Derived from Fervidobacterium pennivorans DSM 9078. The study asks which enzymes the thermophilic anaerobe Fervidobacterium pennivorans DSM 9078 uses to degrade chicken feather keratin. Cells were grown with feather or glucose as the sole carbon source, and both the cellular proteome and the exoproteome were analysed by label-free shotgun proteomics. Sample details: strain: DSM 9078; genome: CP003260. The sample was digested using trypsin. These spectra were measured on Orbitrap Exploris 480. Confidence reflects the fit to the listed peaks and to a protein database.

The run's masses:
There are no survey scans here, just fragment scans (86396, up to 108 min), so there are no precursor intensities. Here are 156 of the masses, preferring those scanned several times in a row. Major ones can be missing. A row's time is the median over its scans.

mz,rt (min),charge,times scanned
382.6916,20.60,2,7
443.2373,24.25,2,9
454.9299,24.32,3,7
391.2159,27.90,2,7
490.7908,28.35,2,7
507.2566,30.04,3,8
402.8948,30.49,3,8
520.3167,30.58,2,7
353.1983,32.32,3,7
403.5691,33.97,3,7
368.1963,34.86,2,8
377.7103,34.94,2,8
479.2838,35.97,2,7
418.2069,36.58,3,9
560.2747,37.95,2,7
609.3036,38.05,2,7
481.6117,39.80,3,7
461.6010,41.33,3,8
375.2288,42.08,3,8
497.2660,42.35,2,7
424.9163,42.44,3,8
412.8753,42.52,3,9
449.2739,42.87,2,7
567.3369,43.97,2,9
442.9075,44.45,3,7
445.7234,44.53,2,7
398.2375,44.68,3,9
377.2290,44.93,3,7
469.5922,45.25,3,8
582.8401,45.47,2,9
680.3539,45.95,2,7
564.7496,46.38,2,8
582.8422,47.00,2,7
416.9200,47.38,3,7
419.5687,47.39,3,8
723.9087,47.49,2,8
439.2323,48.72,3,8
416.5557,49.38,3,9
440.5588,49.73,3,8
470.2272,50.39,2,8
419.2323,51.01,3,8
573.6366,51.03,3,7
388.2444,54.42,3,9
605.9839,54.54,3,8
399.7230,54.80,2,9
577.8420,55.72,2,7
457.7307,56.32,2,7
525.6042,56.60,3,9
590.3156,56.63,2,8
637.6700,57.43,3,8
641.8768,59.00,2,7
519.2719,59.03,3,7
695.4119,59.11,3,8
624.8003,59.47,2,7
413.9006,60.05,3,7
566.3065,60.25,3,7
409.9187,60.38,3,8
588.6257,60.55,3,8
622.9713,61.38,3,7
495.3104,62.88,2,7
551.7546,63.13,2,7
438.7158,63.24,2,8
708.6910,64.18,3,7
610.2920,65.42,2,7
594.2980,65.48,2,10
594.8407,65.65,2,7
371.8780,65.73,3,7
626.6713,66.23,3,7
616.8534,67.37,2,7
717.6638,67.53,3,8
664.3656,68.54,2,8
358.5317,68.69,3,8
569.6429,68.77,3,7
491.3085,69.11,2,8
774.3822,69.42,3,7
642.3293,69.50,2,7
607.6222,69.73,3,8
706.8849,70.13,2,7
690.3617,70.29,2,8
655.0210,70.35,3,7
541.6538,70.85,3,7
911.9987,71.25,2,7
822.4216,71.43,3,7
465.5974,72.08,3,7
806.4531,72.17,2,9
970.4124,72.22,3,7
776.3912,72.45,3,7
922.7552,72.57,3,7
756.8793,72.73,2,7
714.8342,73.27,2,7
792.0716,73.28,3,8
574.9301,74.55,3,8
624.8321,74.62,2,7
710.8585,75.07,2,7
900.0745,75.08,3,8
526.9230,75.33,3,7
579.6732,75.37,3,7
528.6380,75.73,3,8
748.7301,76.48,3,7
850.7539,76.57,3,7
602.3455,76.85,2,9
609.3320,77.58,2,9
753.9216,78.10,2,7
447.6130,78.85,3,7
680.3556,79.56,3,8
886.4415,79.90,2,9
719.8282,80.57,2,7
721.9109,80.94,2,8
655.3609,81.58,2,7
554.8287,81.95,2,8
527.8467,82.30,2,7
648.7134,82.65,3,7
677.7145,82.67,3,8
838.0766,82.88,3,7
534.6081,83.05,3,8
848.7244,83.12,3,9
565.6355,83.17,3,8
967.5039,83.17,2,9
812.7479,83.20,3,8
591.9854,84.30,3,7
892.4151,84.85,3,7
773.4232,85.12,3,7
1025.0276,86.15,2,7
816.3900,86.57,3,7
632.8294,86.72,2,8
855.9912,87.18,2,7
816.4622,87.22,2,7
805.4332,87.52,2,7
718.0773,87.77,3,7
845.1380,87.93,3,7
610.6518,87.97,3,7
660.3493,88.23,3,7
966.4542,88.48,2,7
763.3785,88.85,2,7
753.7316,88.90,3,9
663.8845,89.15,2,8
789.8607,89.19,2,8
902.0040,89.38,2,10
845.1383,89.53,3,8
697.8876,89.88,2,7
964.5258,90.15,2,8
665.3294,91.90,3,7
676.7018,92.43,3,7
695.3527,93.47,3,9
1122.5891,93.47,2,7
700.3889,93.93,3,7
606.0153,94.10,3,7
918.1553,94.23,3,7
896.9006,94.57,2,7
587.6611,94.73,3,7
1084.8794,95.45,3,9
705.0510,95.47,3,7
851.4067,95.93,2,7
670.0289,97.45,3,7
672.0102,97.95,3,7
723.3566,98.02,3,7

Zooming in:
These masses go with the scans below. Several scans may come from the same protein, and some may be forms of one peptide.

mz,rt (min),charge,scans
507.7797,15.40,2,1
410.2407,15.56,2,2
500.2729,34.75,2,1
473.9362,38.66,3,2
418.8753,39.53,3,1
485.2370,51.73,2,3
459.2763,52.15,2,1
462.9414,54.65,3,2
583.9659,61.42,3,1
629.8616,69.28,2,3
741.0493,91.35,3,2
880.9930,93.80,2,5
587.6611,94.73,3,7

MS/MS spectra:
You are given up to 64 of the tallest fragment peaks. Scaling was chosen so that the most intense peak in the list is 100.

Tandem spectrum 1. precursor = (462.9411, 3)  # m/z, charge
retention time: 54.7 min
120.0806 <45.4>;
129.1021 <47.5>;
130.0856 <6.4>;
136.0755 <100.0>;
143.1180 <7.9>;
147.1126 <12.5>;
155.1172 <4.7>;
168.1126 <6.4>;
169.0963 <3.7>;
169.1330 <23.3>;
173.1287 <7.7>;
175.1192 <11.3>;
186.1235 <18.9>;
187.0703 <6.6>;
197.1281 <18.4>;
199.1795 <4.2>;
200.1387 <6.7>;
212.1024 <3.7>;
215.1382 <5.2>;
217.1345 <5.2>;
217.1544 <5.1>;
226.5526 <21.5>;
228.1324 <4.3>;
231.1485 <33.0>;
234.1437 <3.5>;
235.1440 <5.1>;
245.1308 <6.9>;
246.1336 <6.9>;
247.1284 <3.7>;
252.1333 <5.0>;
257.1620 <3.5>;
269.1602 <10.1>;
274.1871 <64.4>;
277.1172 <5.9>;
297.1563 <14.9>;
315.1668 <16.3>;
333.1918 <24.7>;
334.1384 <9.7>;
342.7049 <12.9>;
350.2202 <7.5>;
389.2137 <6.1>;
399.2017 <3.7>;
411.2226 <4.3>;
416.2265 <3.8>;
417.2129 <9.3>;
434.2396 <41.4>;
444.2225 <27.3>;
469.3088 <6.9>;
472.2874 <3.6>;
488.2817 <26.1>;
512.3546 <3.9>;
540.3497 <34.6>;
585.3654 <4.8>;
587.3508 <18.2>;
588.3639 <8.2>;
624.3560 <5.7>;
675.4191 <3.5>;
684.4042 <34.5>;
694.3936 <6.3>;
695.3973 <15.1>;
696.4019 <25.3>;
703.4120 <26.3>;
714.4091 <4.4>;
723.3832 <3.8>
Ranking:
* KGVLAAYPVVDVR 99%
Ion assignments:
136.0755	Y immonium
168.1126	b2-H2O
169.0963	b2-NH3
175.1192	y1
186.1235	b2
257.1620	y2-NH3
274.1871	y2
342.7049	y6++
389.2137	y3
411.2226	PVVD internal
469.3088	b5
488.2817	y4
512.3546	a6
540.3497	b6
587.3508	y5
675.4191	a7
684.4042	y6
703.4120	b7

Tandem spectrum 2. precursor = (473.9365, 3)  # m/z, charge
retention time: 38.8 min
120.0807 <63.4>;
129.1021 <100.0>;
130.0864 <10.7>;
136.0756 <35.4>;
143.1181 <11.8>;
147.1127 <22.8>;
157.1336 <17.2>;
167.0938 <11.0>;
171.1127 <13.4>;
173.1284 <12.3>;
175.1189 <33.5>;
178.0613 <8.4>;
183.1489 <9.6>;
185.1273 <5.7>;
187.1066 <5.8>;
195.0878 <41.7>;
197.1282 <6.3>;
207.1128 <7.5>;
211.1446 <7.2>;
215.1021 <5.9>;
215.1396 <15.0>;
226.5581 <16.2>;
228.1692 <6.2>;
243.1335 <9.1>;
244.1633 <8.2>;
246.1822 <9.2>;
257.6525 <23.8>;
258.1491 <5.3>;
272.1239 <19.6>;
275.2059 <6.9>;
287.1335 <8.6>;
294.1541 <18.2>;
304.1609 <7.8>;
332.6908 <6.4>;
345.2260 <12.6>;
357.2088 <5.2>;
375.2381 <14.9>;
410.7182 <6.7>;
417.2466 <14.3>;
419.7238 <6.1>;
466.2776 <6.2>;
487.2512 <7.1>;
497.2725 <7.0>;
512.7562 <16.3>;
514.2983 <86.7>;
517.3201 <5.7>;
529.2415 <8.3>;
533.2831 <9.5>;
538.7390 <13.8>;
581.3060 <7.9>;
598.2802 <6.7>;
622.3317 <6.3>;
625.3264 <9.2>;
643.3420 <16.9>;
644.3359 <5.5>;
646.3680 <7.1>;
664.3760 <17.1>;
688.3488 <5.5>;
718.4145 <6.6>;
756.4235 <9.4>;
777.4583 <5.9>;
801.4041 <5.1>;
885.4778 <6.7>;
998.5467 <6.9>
Ranking:
* GHVKIEIEPLER 99%
Ion assignments:
167.0938	a2
175.1189	y1
195.0878	b2
257.6525	y4++
287.1335	y2-NH3
294.1541	b3
304.1609	y2
332.6908	b6++
417.2466	y3
497.2725	y4-NH3
514.2983	y4
517.3201	b5-H2O
625.3264	y5-H2O
643.3420	y5
646.3680	b6-H2O
664.3760	b6
756.4235	y6
777.4583	b7
885.4778	y7
998.5467	y8

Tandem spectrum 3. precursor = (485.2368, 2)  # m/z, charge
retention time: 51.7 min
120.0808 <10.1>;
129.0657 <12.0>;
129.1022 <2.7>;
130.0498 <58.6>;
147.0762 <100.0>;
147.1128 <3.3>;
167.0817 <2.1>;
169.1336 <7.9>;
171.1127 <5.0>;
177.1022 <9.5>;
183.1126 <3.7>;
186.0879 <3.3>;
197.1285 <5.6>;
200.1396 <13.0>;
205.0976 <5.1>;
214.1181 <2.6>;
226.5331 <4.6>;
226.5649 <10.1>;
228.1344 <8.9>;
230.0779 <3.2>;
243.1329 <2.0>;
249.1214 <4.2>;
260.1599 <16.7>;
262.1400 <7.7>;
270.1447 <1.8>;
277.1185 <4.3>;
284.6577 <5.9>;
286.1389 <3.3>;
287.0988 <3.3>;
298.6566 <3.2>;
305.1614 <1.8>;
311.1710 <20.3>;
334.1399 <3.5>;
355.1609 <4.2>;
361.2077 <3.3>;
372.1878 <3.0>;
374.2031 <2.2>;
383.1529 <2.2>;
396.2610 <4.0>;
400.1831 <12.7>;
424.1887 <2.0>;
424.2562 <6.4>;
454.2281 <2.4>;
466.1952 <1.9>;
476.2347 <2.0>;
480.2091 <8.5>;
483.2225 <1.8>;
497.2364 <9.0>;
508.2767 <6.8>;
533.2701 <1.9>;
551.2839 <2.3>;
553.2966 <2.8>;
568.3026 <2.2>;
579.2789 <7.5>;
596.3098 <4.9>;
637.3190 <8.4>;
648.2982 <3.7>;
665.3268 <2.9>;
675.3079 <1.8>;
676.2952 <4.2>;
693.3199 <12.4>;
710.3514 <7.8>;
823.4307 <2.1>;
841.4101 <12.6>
Ranking:
* GAGFEFVDK 90%
Ion assignments:
120.0808	F immonium
129.0657	b2
129.1022	y1-H2O
147.1128	y1
186.0879	b3
262.1400	y2
361.2077	y3
476.2347	prec-H2O++
508.2767	y4
637.3190	y5
841.4101	y7

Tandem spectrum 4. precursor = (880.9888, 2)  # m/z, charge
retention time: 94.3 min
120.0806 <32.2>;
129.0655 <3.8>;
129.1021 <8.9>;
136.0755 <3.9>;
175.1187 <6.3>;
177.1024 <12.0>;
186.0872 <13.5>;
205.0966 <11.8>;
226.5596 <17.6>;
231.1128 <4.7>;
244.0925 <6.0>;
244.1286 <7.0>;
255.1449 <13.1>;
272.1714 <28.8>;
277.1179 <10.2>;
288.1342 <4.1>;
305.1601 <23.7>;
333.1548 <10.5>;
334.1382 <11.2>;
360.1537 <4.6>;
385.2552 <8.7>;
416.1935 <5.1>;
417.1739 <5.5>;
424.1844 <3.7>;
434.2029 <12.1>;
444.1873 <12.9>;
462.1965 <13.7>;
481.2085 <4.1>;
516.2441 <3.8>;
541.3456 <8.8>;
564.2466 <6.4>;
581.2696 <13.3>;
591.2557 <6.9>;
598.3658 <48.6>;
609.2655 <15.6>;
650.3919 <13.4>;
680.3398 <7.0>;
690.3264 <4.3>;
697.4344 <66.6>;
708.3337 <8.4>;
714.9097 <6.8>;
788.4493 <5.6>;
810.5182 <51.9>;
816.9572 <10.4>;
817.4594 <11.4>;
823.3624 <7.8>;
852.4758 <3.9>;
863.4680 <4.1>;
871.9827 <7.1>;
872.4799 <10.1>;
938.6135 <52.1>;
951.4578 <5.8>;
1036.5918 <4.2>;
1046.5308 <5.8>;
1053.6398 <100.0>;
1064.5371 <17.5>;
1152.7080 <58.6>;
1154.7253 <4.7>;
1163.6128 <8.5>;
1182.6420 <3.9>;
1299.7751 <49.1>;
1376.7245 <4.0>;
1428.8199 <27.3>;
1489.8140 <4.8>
Relative to scan 3, this peptide measures about 791.50 Da heavier. Shared peaks include that scan's b2 and b3. Shifted by that mass: scan 3's y1 to 938.6135 (y9 here), y2 to 1053.6398 (y10 here), y3 to 1152.7080 (y11 here), y4 to 1299.7751 (y12 here), y5 to 1428.8199 (y13 here).
Ranking:
* GAGFEFVDKIVGGVIPR 99%
Ion assignments:
120.0806	F immonium
129.0655	b2
175.1187	y1
177.1024	GF-CO internal
186.0872	b3
205.0966	GF internal
244.1286	DK internal
255.1449	y2-NH3
272.1714	y2
277.1179	FE internal
305.1601	a4
333.1548	b4
334.1382	GFE internal
385.2552	y3
424.1844	FEF internal
434.2029	a5
444.1873	b5-H2O
462.1965	b5
481.2085	GFEF internal
541.3456	y5
581.2696	a6
591.2557	b6-H2O
598.3658	y6
609.2655	b6
650.3919	y12++
680.3398	a7
690.3264	b7-H2O
697.4344	y7
708.3337	b7
714.9097	y13++
788.4493	y14++
810.5182	y8
816.9572	y15++
817.4594	y15++ iso1
823.3624	b8
852.4758	y16++
871.9827	prec-H2O++
872.4799	prec-NH3++
938.6135	y9
951.4578	b9
1046.5308	b10-H2O
1053.6398	y10
1064.5371	b10
1152.7080	y11
1163.6128	b11
1299.7751	y12
1376.7245	b14
1428.8199	y13
1489.8140	b15

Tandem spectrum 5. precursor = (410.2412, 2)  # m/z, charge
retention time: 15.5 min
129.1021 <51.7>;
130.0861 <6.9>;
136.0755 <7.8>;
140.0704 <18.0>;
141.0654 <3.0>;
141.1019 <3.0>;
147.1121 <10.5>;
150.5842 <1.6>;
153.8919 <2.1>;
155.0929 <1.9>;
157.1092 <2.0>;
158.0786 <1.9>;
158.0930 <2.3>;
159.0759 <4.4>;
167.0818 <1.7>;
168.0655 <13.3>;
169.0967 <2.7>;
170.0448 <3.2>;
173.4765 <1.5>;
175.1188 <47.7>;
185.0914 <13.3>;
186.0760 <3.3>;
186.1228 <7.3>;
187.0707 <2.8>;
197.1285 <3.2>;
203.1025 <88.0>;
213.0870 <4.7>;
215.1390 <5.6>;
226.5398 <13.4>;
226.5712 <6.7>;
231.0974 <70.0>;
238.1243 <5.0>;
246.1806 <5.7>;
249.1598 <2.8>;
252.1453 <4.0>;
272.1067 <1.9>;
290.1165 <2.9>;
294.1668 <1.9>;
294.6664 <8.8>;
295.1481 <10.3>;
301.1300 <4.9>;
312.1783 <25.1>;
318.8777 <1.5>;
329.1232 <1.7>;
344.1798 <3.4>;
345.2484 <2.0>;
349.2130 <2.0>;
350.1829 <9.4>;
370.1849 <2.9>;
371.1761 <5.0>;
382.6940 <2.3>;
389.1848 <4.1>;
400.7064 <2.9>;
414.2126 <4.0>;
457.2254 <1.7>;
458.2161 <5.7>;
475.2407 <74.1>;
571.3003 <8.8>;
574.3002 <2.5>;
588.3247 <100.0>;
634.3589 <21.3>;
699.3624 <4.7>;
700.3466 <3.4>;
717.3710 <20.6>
Ranking:
* GKGMTVVK 40%
* something else 60%
Ion assignments:
129.1021	y1-H2O
130.0861	y1-NH3
147.1121	y1
169.0967	b2-NH3
186.1228	b2
215.1390	y4-NH3++
246.1806	y2
345.2484	y3
457.2254	b5-H2O
574.3002	b6
634.3589	y6

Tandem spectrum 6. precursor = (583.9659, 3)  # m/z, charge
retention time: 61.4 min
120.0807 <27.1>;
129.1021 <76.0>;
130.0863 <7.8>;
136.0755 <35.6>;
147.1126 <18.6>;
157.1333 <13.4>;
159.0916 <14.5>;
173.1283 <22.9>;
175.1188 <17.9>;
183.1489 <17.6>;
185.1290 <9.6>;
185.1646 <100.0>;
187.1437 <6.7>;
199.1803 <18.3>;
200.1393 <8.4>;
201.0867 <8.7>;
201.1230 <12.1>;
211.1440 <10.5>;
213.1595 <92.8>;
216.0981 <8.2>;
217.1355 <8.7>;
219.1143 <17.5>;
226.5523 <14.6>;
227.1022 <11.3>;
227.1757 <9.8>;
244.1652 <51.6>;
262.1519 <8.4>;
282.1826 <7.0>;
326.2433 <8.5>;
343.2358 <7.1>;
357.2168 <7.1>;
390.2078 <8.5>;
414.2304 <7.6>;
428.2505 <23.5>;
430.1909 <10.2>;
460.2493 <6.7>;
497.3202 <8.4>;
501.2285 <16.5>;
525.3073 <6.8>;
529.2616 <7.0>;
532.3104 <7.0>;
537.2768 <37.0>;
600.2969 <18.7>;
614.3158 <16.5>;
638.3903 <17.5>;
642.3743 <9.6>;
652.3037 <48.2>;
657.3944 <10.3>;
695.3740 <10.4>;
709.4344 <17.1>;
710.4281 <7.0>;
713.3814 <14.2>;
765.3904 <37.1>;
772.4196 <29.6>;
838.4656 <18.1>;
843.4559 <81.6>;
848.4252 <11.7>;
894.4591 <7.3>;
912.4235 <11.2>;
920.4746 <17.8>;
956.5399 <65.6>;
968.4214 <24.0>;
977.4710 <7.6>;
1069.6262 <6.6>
Ranking:
* KAEVPLAEM[+15.9949]LDFQSR 99%
Ion assignments:
120.0807	F immonium
175.1188	y1
200.1393	b2
262.1519	y2
282.1826	PLA internal
390.2078	y3
428.2505	b4
525.3073	b5
537.2768	y4
638.3903	b6
652.3037	y5
765.3904	y6
838.4656	b8
848.4252	y7-CH4SO
912.4235	y7
977.4710	y8-CH4SO

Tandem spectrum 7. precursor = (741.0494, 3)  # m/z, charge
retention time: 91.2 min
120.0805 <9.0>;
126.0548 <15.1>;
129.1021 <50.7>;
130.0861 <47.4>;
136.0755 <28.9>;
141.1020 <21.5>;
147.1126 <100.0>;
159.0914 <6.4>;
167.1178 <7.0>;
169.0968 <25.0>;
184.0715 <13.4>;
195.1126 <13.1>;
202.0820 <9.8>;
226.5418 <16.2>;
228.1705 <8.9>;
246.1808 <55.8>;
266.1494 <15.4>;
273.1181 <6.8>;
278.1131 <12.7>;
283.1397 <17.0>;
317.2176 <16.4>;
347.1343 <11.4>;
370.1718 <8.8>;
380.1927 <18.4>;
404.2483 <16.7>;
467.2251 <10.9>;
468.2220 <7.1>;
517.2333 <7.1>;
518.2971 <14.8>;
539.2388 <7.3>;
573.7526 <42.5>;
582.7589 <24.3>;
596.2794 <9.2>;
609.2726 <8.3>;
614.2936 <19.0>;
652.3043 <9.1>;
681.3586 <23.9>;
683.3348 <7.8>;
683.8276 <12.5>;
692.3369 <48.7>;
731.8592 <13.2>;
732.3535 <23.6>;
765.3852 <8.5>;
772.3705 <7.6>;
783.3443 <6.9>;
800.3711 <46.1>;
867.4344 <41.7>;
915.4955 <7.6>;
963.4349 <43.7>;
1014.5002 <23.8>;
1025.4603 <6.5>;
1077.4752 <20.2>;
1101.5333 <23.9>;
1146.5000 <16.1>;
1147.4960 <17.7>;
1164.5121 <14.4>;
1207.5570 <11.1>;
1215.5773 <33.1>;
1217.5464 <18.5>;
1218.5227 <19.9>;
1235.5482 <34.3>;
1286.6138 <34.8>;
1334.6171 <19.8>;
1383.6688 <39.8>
Ranking:
* GMTVVKAEVPLAEMLDFQSR 50%
* something else 50%
Ion assignments:
120.0805	F immonium
652.3043	y5
765.3852	y6
867.4344	y15++
915.4955	b9
1025.4603	y8

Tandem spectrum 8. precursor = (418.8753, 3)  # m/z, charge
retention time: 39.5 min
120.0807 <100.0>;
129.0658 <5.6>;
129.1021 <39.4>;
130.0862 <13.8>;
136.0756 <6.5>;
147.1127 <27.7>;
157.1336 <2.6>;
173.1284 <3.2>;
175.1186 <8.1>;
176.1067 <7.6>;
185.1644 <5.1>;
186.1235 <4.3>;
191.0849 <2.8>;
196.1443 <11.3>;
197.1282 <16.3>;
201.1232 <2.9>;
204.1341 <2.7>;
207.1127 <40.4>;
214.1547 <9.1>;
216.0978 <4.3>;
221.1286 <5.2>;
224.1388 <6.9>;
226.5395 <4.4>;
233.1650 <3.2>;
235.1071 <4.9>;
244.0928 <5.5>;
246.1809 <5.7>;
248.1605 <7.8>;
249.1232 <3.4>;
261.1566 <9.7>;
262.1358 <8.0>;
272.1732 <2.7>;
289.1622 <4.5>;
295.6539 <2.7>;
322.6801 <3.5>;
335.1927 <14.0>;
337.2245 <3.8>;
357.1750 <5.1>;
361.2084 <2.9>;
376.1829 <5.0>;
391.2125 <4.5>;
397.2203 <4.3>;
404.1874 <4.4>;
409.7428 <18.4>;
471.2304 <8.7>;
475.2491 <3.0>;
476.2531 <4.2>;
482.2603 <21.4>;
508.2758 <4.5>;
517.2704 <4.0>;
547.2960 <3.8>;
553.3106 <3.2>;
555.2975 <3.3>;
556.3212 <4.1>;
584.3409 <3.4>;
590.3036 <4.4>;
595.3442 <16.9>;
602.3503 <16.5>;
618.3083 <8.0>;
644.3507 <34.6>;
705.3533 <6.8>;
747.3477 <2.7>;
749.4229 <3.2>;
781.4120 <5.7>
Against scan 3, the neutral mass is about 285.15 Da heavier. The peaks in common include that scan's y1, y3 and y4. Shifted by that mass: that scan's b3 to 471.2304 (b5 here).
Ranking:
* ERGAGFEFVDK 85%
* something else 15%
Ion assignments:
120.0807	F immonium
129.1021	y1-H2O
130.0862	y1-NH3
147.1127	y1
361.2084	y3
471.2304	b5
508.2758	y4
747.3477	b7

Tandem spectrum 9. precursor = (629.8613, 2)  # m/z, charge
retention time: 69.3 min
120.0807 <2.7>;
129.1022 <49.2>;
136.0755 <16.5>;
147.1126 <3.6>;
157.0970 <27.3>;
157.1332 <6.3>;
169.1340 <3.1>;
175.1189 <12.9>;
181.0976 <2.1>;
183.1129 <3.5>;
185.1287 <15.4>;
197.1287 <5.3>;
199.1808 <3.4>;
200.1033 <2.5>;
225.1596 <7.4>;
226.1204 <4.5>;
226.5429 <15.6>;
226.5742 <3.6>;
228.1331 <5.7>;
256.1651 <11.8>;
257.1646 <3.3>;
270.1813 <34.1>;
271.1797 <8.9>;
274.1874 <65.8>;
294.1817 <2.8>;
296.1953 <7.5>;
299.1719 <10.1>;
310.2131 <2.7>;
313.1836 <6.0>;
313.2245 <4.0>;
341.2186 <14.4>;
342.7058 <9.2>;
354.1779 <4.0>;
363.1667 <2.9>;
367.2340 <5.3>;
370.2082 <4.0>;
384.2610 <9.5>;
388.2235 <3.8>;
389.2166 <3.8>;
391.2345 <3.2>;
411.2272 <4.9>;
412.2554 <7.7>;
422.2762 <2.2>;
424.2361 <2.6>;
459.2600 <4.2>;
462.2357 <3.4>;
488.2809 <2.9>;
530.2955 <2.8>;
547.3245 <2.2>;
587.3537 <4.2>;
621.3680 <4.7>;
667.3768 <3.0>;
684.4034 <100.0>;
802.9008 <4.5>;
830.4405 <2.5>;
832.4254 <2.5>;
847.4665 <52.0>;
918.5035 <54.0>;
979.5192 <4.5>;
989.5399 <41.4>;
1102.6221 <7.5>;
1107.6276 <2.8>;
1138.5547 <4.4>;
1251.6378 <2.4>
Relative to scan 1, this peptide measures about 128.09 Da lighter. Shared peaks include scan 1's y1, y2, y3, y4, y5, y6 and y6++. Moved by the same mass: that scan's b5 to 341.2186 (b4 here), b6 to 412.2554 (b5 here).
Ranking:
* GVLAAYPVVDVR 99%
Ion assignments:
129.1022	a2
136.0755	Y immonium
157.0970	b2
157.1332	LA-CO internal
169.1340	PV-CO internal
175.1189	y1
185.1287	LA internal
197.1287	PV internal
256.1651	LAA internal
270.1813	b3
274.1874	y2
296.1953	PVV internal
313.2245	a4
341.2186	b4
342.7058	y6++
384.2610	a5
389.2166	y3
412.2554	b5
424.2361	y7++
459.2600	YPVV internal
488.2809	y4
587.3537	y5
667.3768	y6-NH3
684.4034	y6
830.4405	y7-NH3
847.4665	y7
918.5035	y8
989.5399	y9
1102.6221	y10

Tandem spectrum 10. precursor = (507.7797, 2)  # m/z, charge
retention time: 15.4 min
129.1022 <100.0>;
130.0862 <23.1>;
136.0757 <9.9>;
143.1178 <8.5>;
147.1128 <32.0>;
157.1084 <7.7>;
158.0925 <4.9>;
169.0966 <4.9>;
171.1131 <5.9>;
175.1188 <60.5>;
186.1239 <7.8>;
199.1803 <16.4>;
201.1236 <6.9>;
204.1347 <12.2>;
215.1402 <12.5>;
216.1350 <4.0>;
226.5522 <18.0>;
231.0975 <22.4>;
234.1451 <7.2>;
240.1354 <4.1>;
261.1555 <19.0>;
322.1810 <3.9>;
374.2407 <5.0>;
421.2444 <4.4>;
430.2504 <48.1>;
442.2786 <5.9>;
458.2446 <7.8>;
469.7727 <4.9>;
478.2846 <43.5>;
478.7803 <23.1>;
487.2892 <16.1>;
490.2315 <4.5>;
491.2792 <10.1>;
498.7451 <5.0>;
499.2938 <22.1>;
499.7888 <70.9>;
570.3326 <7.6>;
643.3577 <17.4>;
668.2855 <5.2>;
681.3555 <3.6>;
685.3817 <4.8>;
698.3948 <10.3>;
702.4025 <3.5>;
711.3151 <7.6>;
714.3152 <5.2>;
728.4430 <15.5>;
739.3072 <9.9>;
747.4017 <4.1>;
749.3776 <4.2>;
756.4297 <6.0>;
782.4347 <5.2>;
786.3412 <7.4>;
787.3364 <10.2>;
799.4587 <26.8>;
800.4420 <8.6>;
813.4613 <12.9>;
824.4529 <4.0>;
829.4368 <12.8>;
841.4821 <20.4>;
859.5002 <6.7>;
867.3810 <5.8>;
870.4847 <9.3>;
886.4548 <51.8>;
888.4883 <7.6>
Ranking:
* KGMQQARPV 90%
Ion assignments:
169.0966	b2-NH3
186.1239	b2
215.1402	y2
442.2786	y4
570.3326	y5
698.3948	y6
829.4368	y7
886.4548	y8

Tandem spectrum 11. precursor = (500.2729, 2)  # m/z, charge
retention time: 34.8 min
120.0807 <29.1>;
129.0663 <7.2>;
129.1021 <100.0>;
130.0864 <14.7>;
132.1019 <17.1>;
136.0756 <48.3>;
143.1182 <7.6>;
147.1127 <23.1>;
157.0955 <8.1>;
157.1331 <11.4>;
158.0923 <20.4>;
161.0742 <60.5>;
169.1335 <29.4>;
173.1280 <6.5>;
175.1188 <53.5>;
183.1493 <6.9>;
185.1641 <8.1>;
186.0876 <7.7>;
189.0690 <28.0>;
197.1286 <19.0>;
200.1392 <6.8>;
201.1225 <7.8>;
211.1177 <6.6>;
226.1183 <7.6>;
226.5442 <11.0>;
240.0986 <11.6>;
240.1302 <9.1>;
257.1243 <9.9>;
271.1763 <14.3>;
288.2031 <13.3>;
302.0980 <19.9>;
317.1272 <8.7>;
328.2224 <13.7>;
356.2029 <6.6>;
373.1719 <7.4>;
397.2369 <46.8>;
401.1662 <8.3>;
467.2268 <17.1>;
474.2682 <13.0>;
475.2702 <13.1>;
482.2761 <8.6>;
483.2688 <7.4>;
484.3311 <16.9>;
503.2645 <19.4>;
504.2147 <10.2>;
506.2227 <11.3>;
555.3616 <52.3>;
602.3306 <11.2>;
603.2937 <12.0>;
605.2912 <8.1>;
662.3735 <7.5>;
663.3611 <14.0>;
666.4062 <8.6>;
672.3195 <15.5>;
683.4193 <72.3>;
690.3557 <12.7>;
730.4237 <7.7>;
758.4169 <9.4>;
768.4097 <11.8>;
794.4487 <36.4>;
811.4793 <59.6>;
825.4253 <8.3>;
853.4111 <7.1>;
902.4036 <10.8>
Ranking:
* GMQQARPVL 99%
Ion assignments:
132.1019	y1
161.0742	a2
189.0690	b2
317.1272	b3
328.2224	y3
356.2029	QAR internal
555.3616	y5
672.3195	b6
683.4193	y6
794.4487	y7-NH3
811.4793	y7

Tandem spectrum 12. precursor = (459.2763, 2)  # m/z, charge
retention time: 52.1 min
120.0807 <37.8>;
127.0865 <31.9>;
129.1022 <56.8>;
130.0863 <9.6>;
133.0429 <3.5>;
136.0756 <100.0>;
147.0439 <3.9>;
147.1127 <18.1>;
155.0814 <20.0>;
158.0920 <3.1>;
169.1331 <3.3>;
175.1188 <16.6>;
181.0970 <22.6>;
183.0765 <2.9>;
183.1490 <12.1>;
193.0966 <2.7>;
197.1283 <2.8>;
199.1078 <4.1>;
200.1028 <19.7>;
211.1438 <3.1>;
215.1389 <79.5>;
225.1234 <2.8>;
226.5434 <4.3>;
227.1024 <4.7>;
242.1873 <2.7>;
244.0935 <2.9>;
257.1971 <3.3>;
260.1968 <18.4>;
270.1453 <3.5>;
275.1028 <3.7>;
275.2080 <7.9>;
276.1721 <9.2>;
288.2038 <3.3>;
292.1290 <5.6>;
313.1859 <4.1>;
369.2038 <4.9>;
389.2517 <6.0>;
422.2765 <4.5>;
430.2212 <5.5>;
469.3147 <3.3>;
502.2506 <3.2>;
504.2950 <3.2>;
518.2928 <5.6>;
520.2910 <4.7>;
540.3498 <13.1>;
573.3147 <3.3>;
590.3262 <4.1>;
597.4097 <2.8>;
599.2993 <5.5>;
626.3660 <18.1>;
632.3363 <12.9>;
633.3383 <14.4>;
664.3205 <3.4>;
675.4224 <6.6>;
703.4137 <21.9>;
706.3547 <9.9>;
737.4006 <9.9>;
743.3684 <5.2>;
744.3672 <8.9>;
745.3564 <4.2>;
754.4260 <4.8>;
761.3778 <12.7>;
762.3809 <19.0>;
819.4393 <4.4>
Ranking:
* KGVLAAYPV 40%
* something else 60%
Ion assignments:
136.0756	Y immonium
197.1283	y2-H2O
215.1389	y2
257.1971	a3
469.3147	b5
540.3498	b6
675.4224	a7
703.4137	b7

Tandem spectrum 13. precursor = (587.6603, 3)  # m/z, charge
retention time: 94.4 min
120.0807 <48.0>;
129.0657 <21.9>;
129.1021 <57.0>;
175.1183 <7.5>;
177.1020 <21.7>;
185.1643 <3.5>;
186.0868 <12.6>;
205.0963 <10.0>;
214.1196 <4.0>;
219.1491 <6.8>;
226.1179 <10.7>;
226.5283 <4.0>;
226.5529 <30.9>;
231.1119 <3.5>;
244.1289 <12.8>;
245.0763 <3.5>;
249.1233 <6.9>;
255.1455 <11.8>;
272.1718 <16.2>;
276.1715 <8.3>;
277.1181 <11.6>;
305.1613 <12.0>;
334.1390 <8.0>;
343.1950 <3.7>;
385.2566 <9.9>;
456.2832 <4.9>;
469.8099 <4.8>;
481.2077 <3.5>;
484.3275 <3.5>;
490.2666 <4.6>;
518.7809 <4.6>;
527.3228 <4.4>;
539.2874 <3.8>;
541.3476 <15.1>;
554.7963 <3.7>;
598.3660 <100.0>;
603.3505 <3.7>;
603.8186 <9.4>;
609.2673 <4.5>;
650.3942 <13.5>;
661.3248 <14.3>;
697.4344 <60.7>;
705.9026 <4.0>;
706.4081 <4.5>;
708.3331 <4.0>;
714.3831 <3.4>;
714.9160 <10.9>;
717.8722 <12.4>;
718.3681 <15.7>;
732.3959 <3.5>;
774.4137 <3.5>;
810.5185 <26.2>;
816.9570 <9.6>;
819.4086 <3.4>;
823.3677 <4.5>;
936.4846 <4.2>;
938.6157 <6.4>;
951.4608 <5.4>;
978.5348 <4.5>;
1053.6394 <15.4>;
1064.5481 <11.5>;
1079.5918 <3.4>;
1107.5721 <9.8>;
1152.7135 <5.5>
The same neutral mass as scan 4, in a different charge state and at about the same time. The peaks in common include scan 4's y7, y8, y9, y10, y11, y12++, y13++ and y15++.
Ranking:
* GAGFEFVDKIVGGVIPR 99%
Ion assignments:
120.0807	F immonium
129.0657	b2
175.1183	y1
177.1020	GF-CO internal
186.0868	b3
205.0963	GF internal
214.1196	VGG internal
244.1289	DK internal
249.1233	FE-CO internal
255.1455	y2-NH3
272.1718	y2
277.1181	FE internal
334.1390	GFE internal
343.1950	VDK internal
385.2566	y3
456.2832	VDKI internal
469.8099	y9++
481.2077	GFEF internal
484.3275	y4
490.2666	FVDK internal
527.3228	y10++
541.3476	y5
598.3660	y6
609.2673	b6
650.3942	y12++
697.4344	y7
705.9026	y13-H2O++
706.4081	y13-NH3++
708.3331	b7
714.9160	y13++
810.5185	y8
816.9570	y15++
823.3677	b8
938.6157	y9
951.4608	b9
1053.6394	y10
1064.5481	b10
1152.7135	y11

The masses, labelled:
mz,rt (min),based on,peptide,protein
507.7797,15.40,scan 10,KGMQQARPV,Elongation factor G (H9U9J8)
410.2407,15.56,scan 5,GKGMTVVK (only a guess),"Elongation factor G (H9U9J8), if the peptide is right"
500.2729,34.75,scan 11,GMQQARPVL,Elongation factor G (H9U9J8)
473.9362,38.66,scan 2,GHVKIEIEPLER,Elongation factor G (H9U9J8)
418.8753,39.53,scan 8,ERGAGFEFVDK,Elongation factor G (H9U9J8)
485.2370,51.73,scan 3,GAGFEFVDK,Elongation factor G (H9U9J8)
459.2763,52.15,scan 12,KGVLAAYPV (only a guess),"Elongation factor G (H9U9J8), if the peptide is right"
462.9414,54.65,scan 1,KGVLAAYPVVDVR,Elongation factor G (H9U9J8)
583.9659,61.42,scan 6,KAEVPLAEM[+15.9949]LDFQSR,Elongation factor G (H9U9J8)
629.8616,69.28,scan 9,GVLAAYPVVDVR,Elongation factor G (H9U9J8)
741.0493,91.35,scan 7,GMTVVKAEVPLAEMLDFQSR (only a guess),"Elongation factor G (H9U9J8), if the peptide is right"
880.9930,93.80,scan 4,GAGFEFVDKIVGGVIPR,Elongation factor G (H9U9J8)
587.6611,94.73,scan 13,GAGFEFVDKIVGGVIPR,Elongation factor G (H9U9J8)

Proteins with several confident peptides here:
- Scans 1, 2, 3, 4, 6, 8, 9, 10, 11 and 13: 9 peptides of Elongation factor G (Ferpe_0029, H9U9J8). These scans cover residues 491-519, 535-547, 575-584 and 628-642 of its 685 residues. Scans 5, 7 and 12 may belong here too.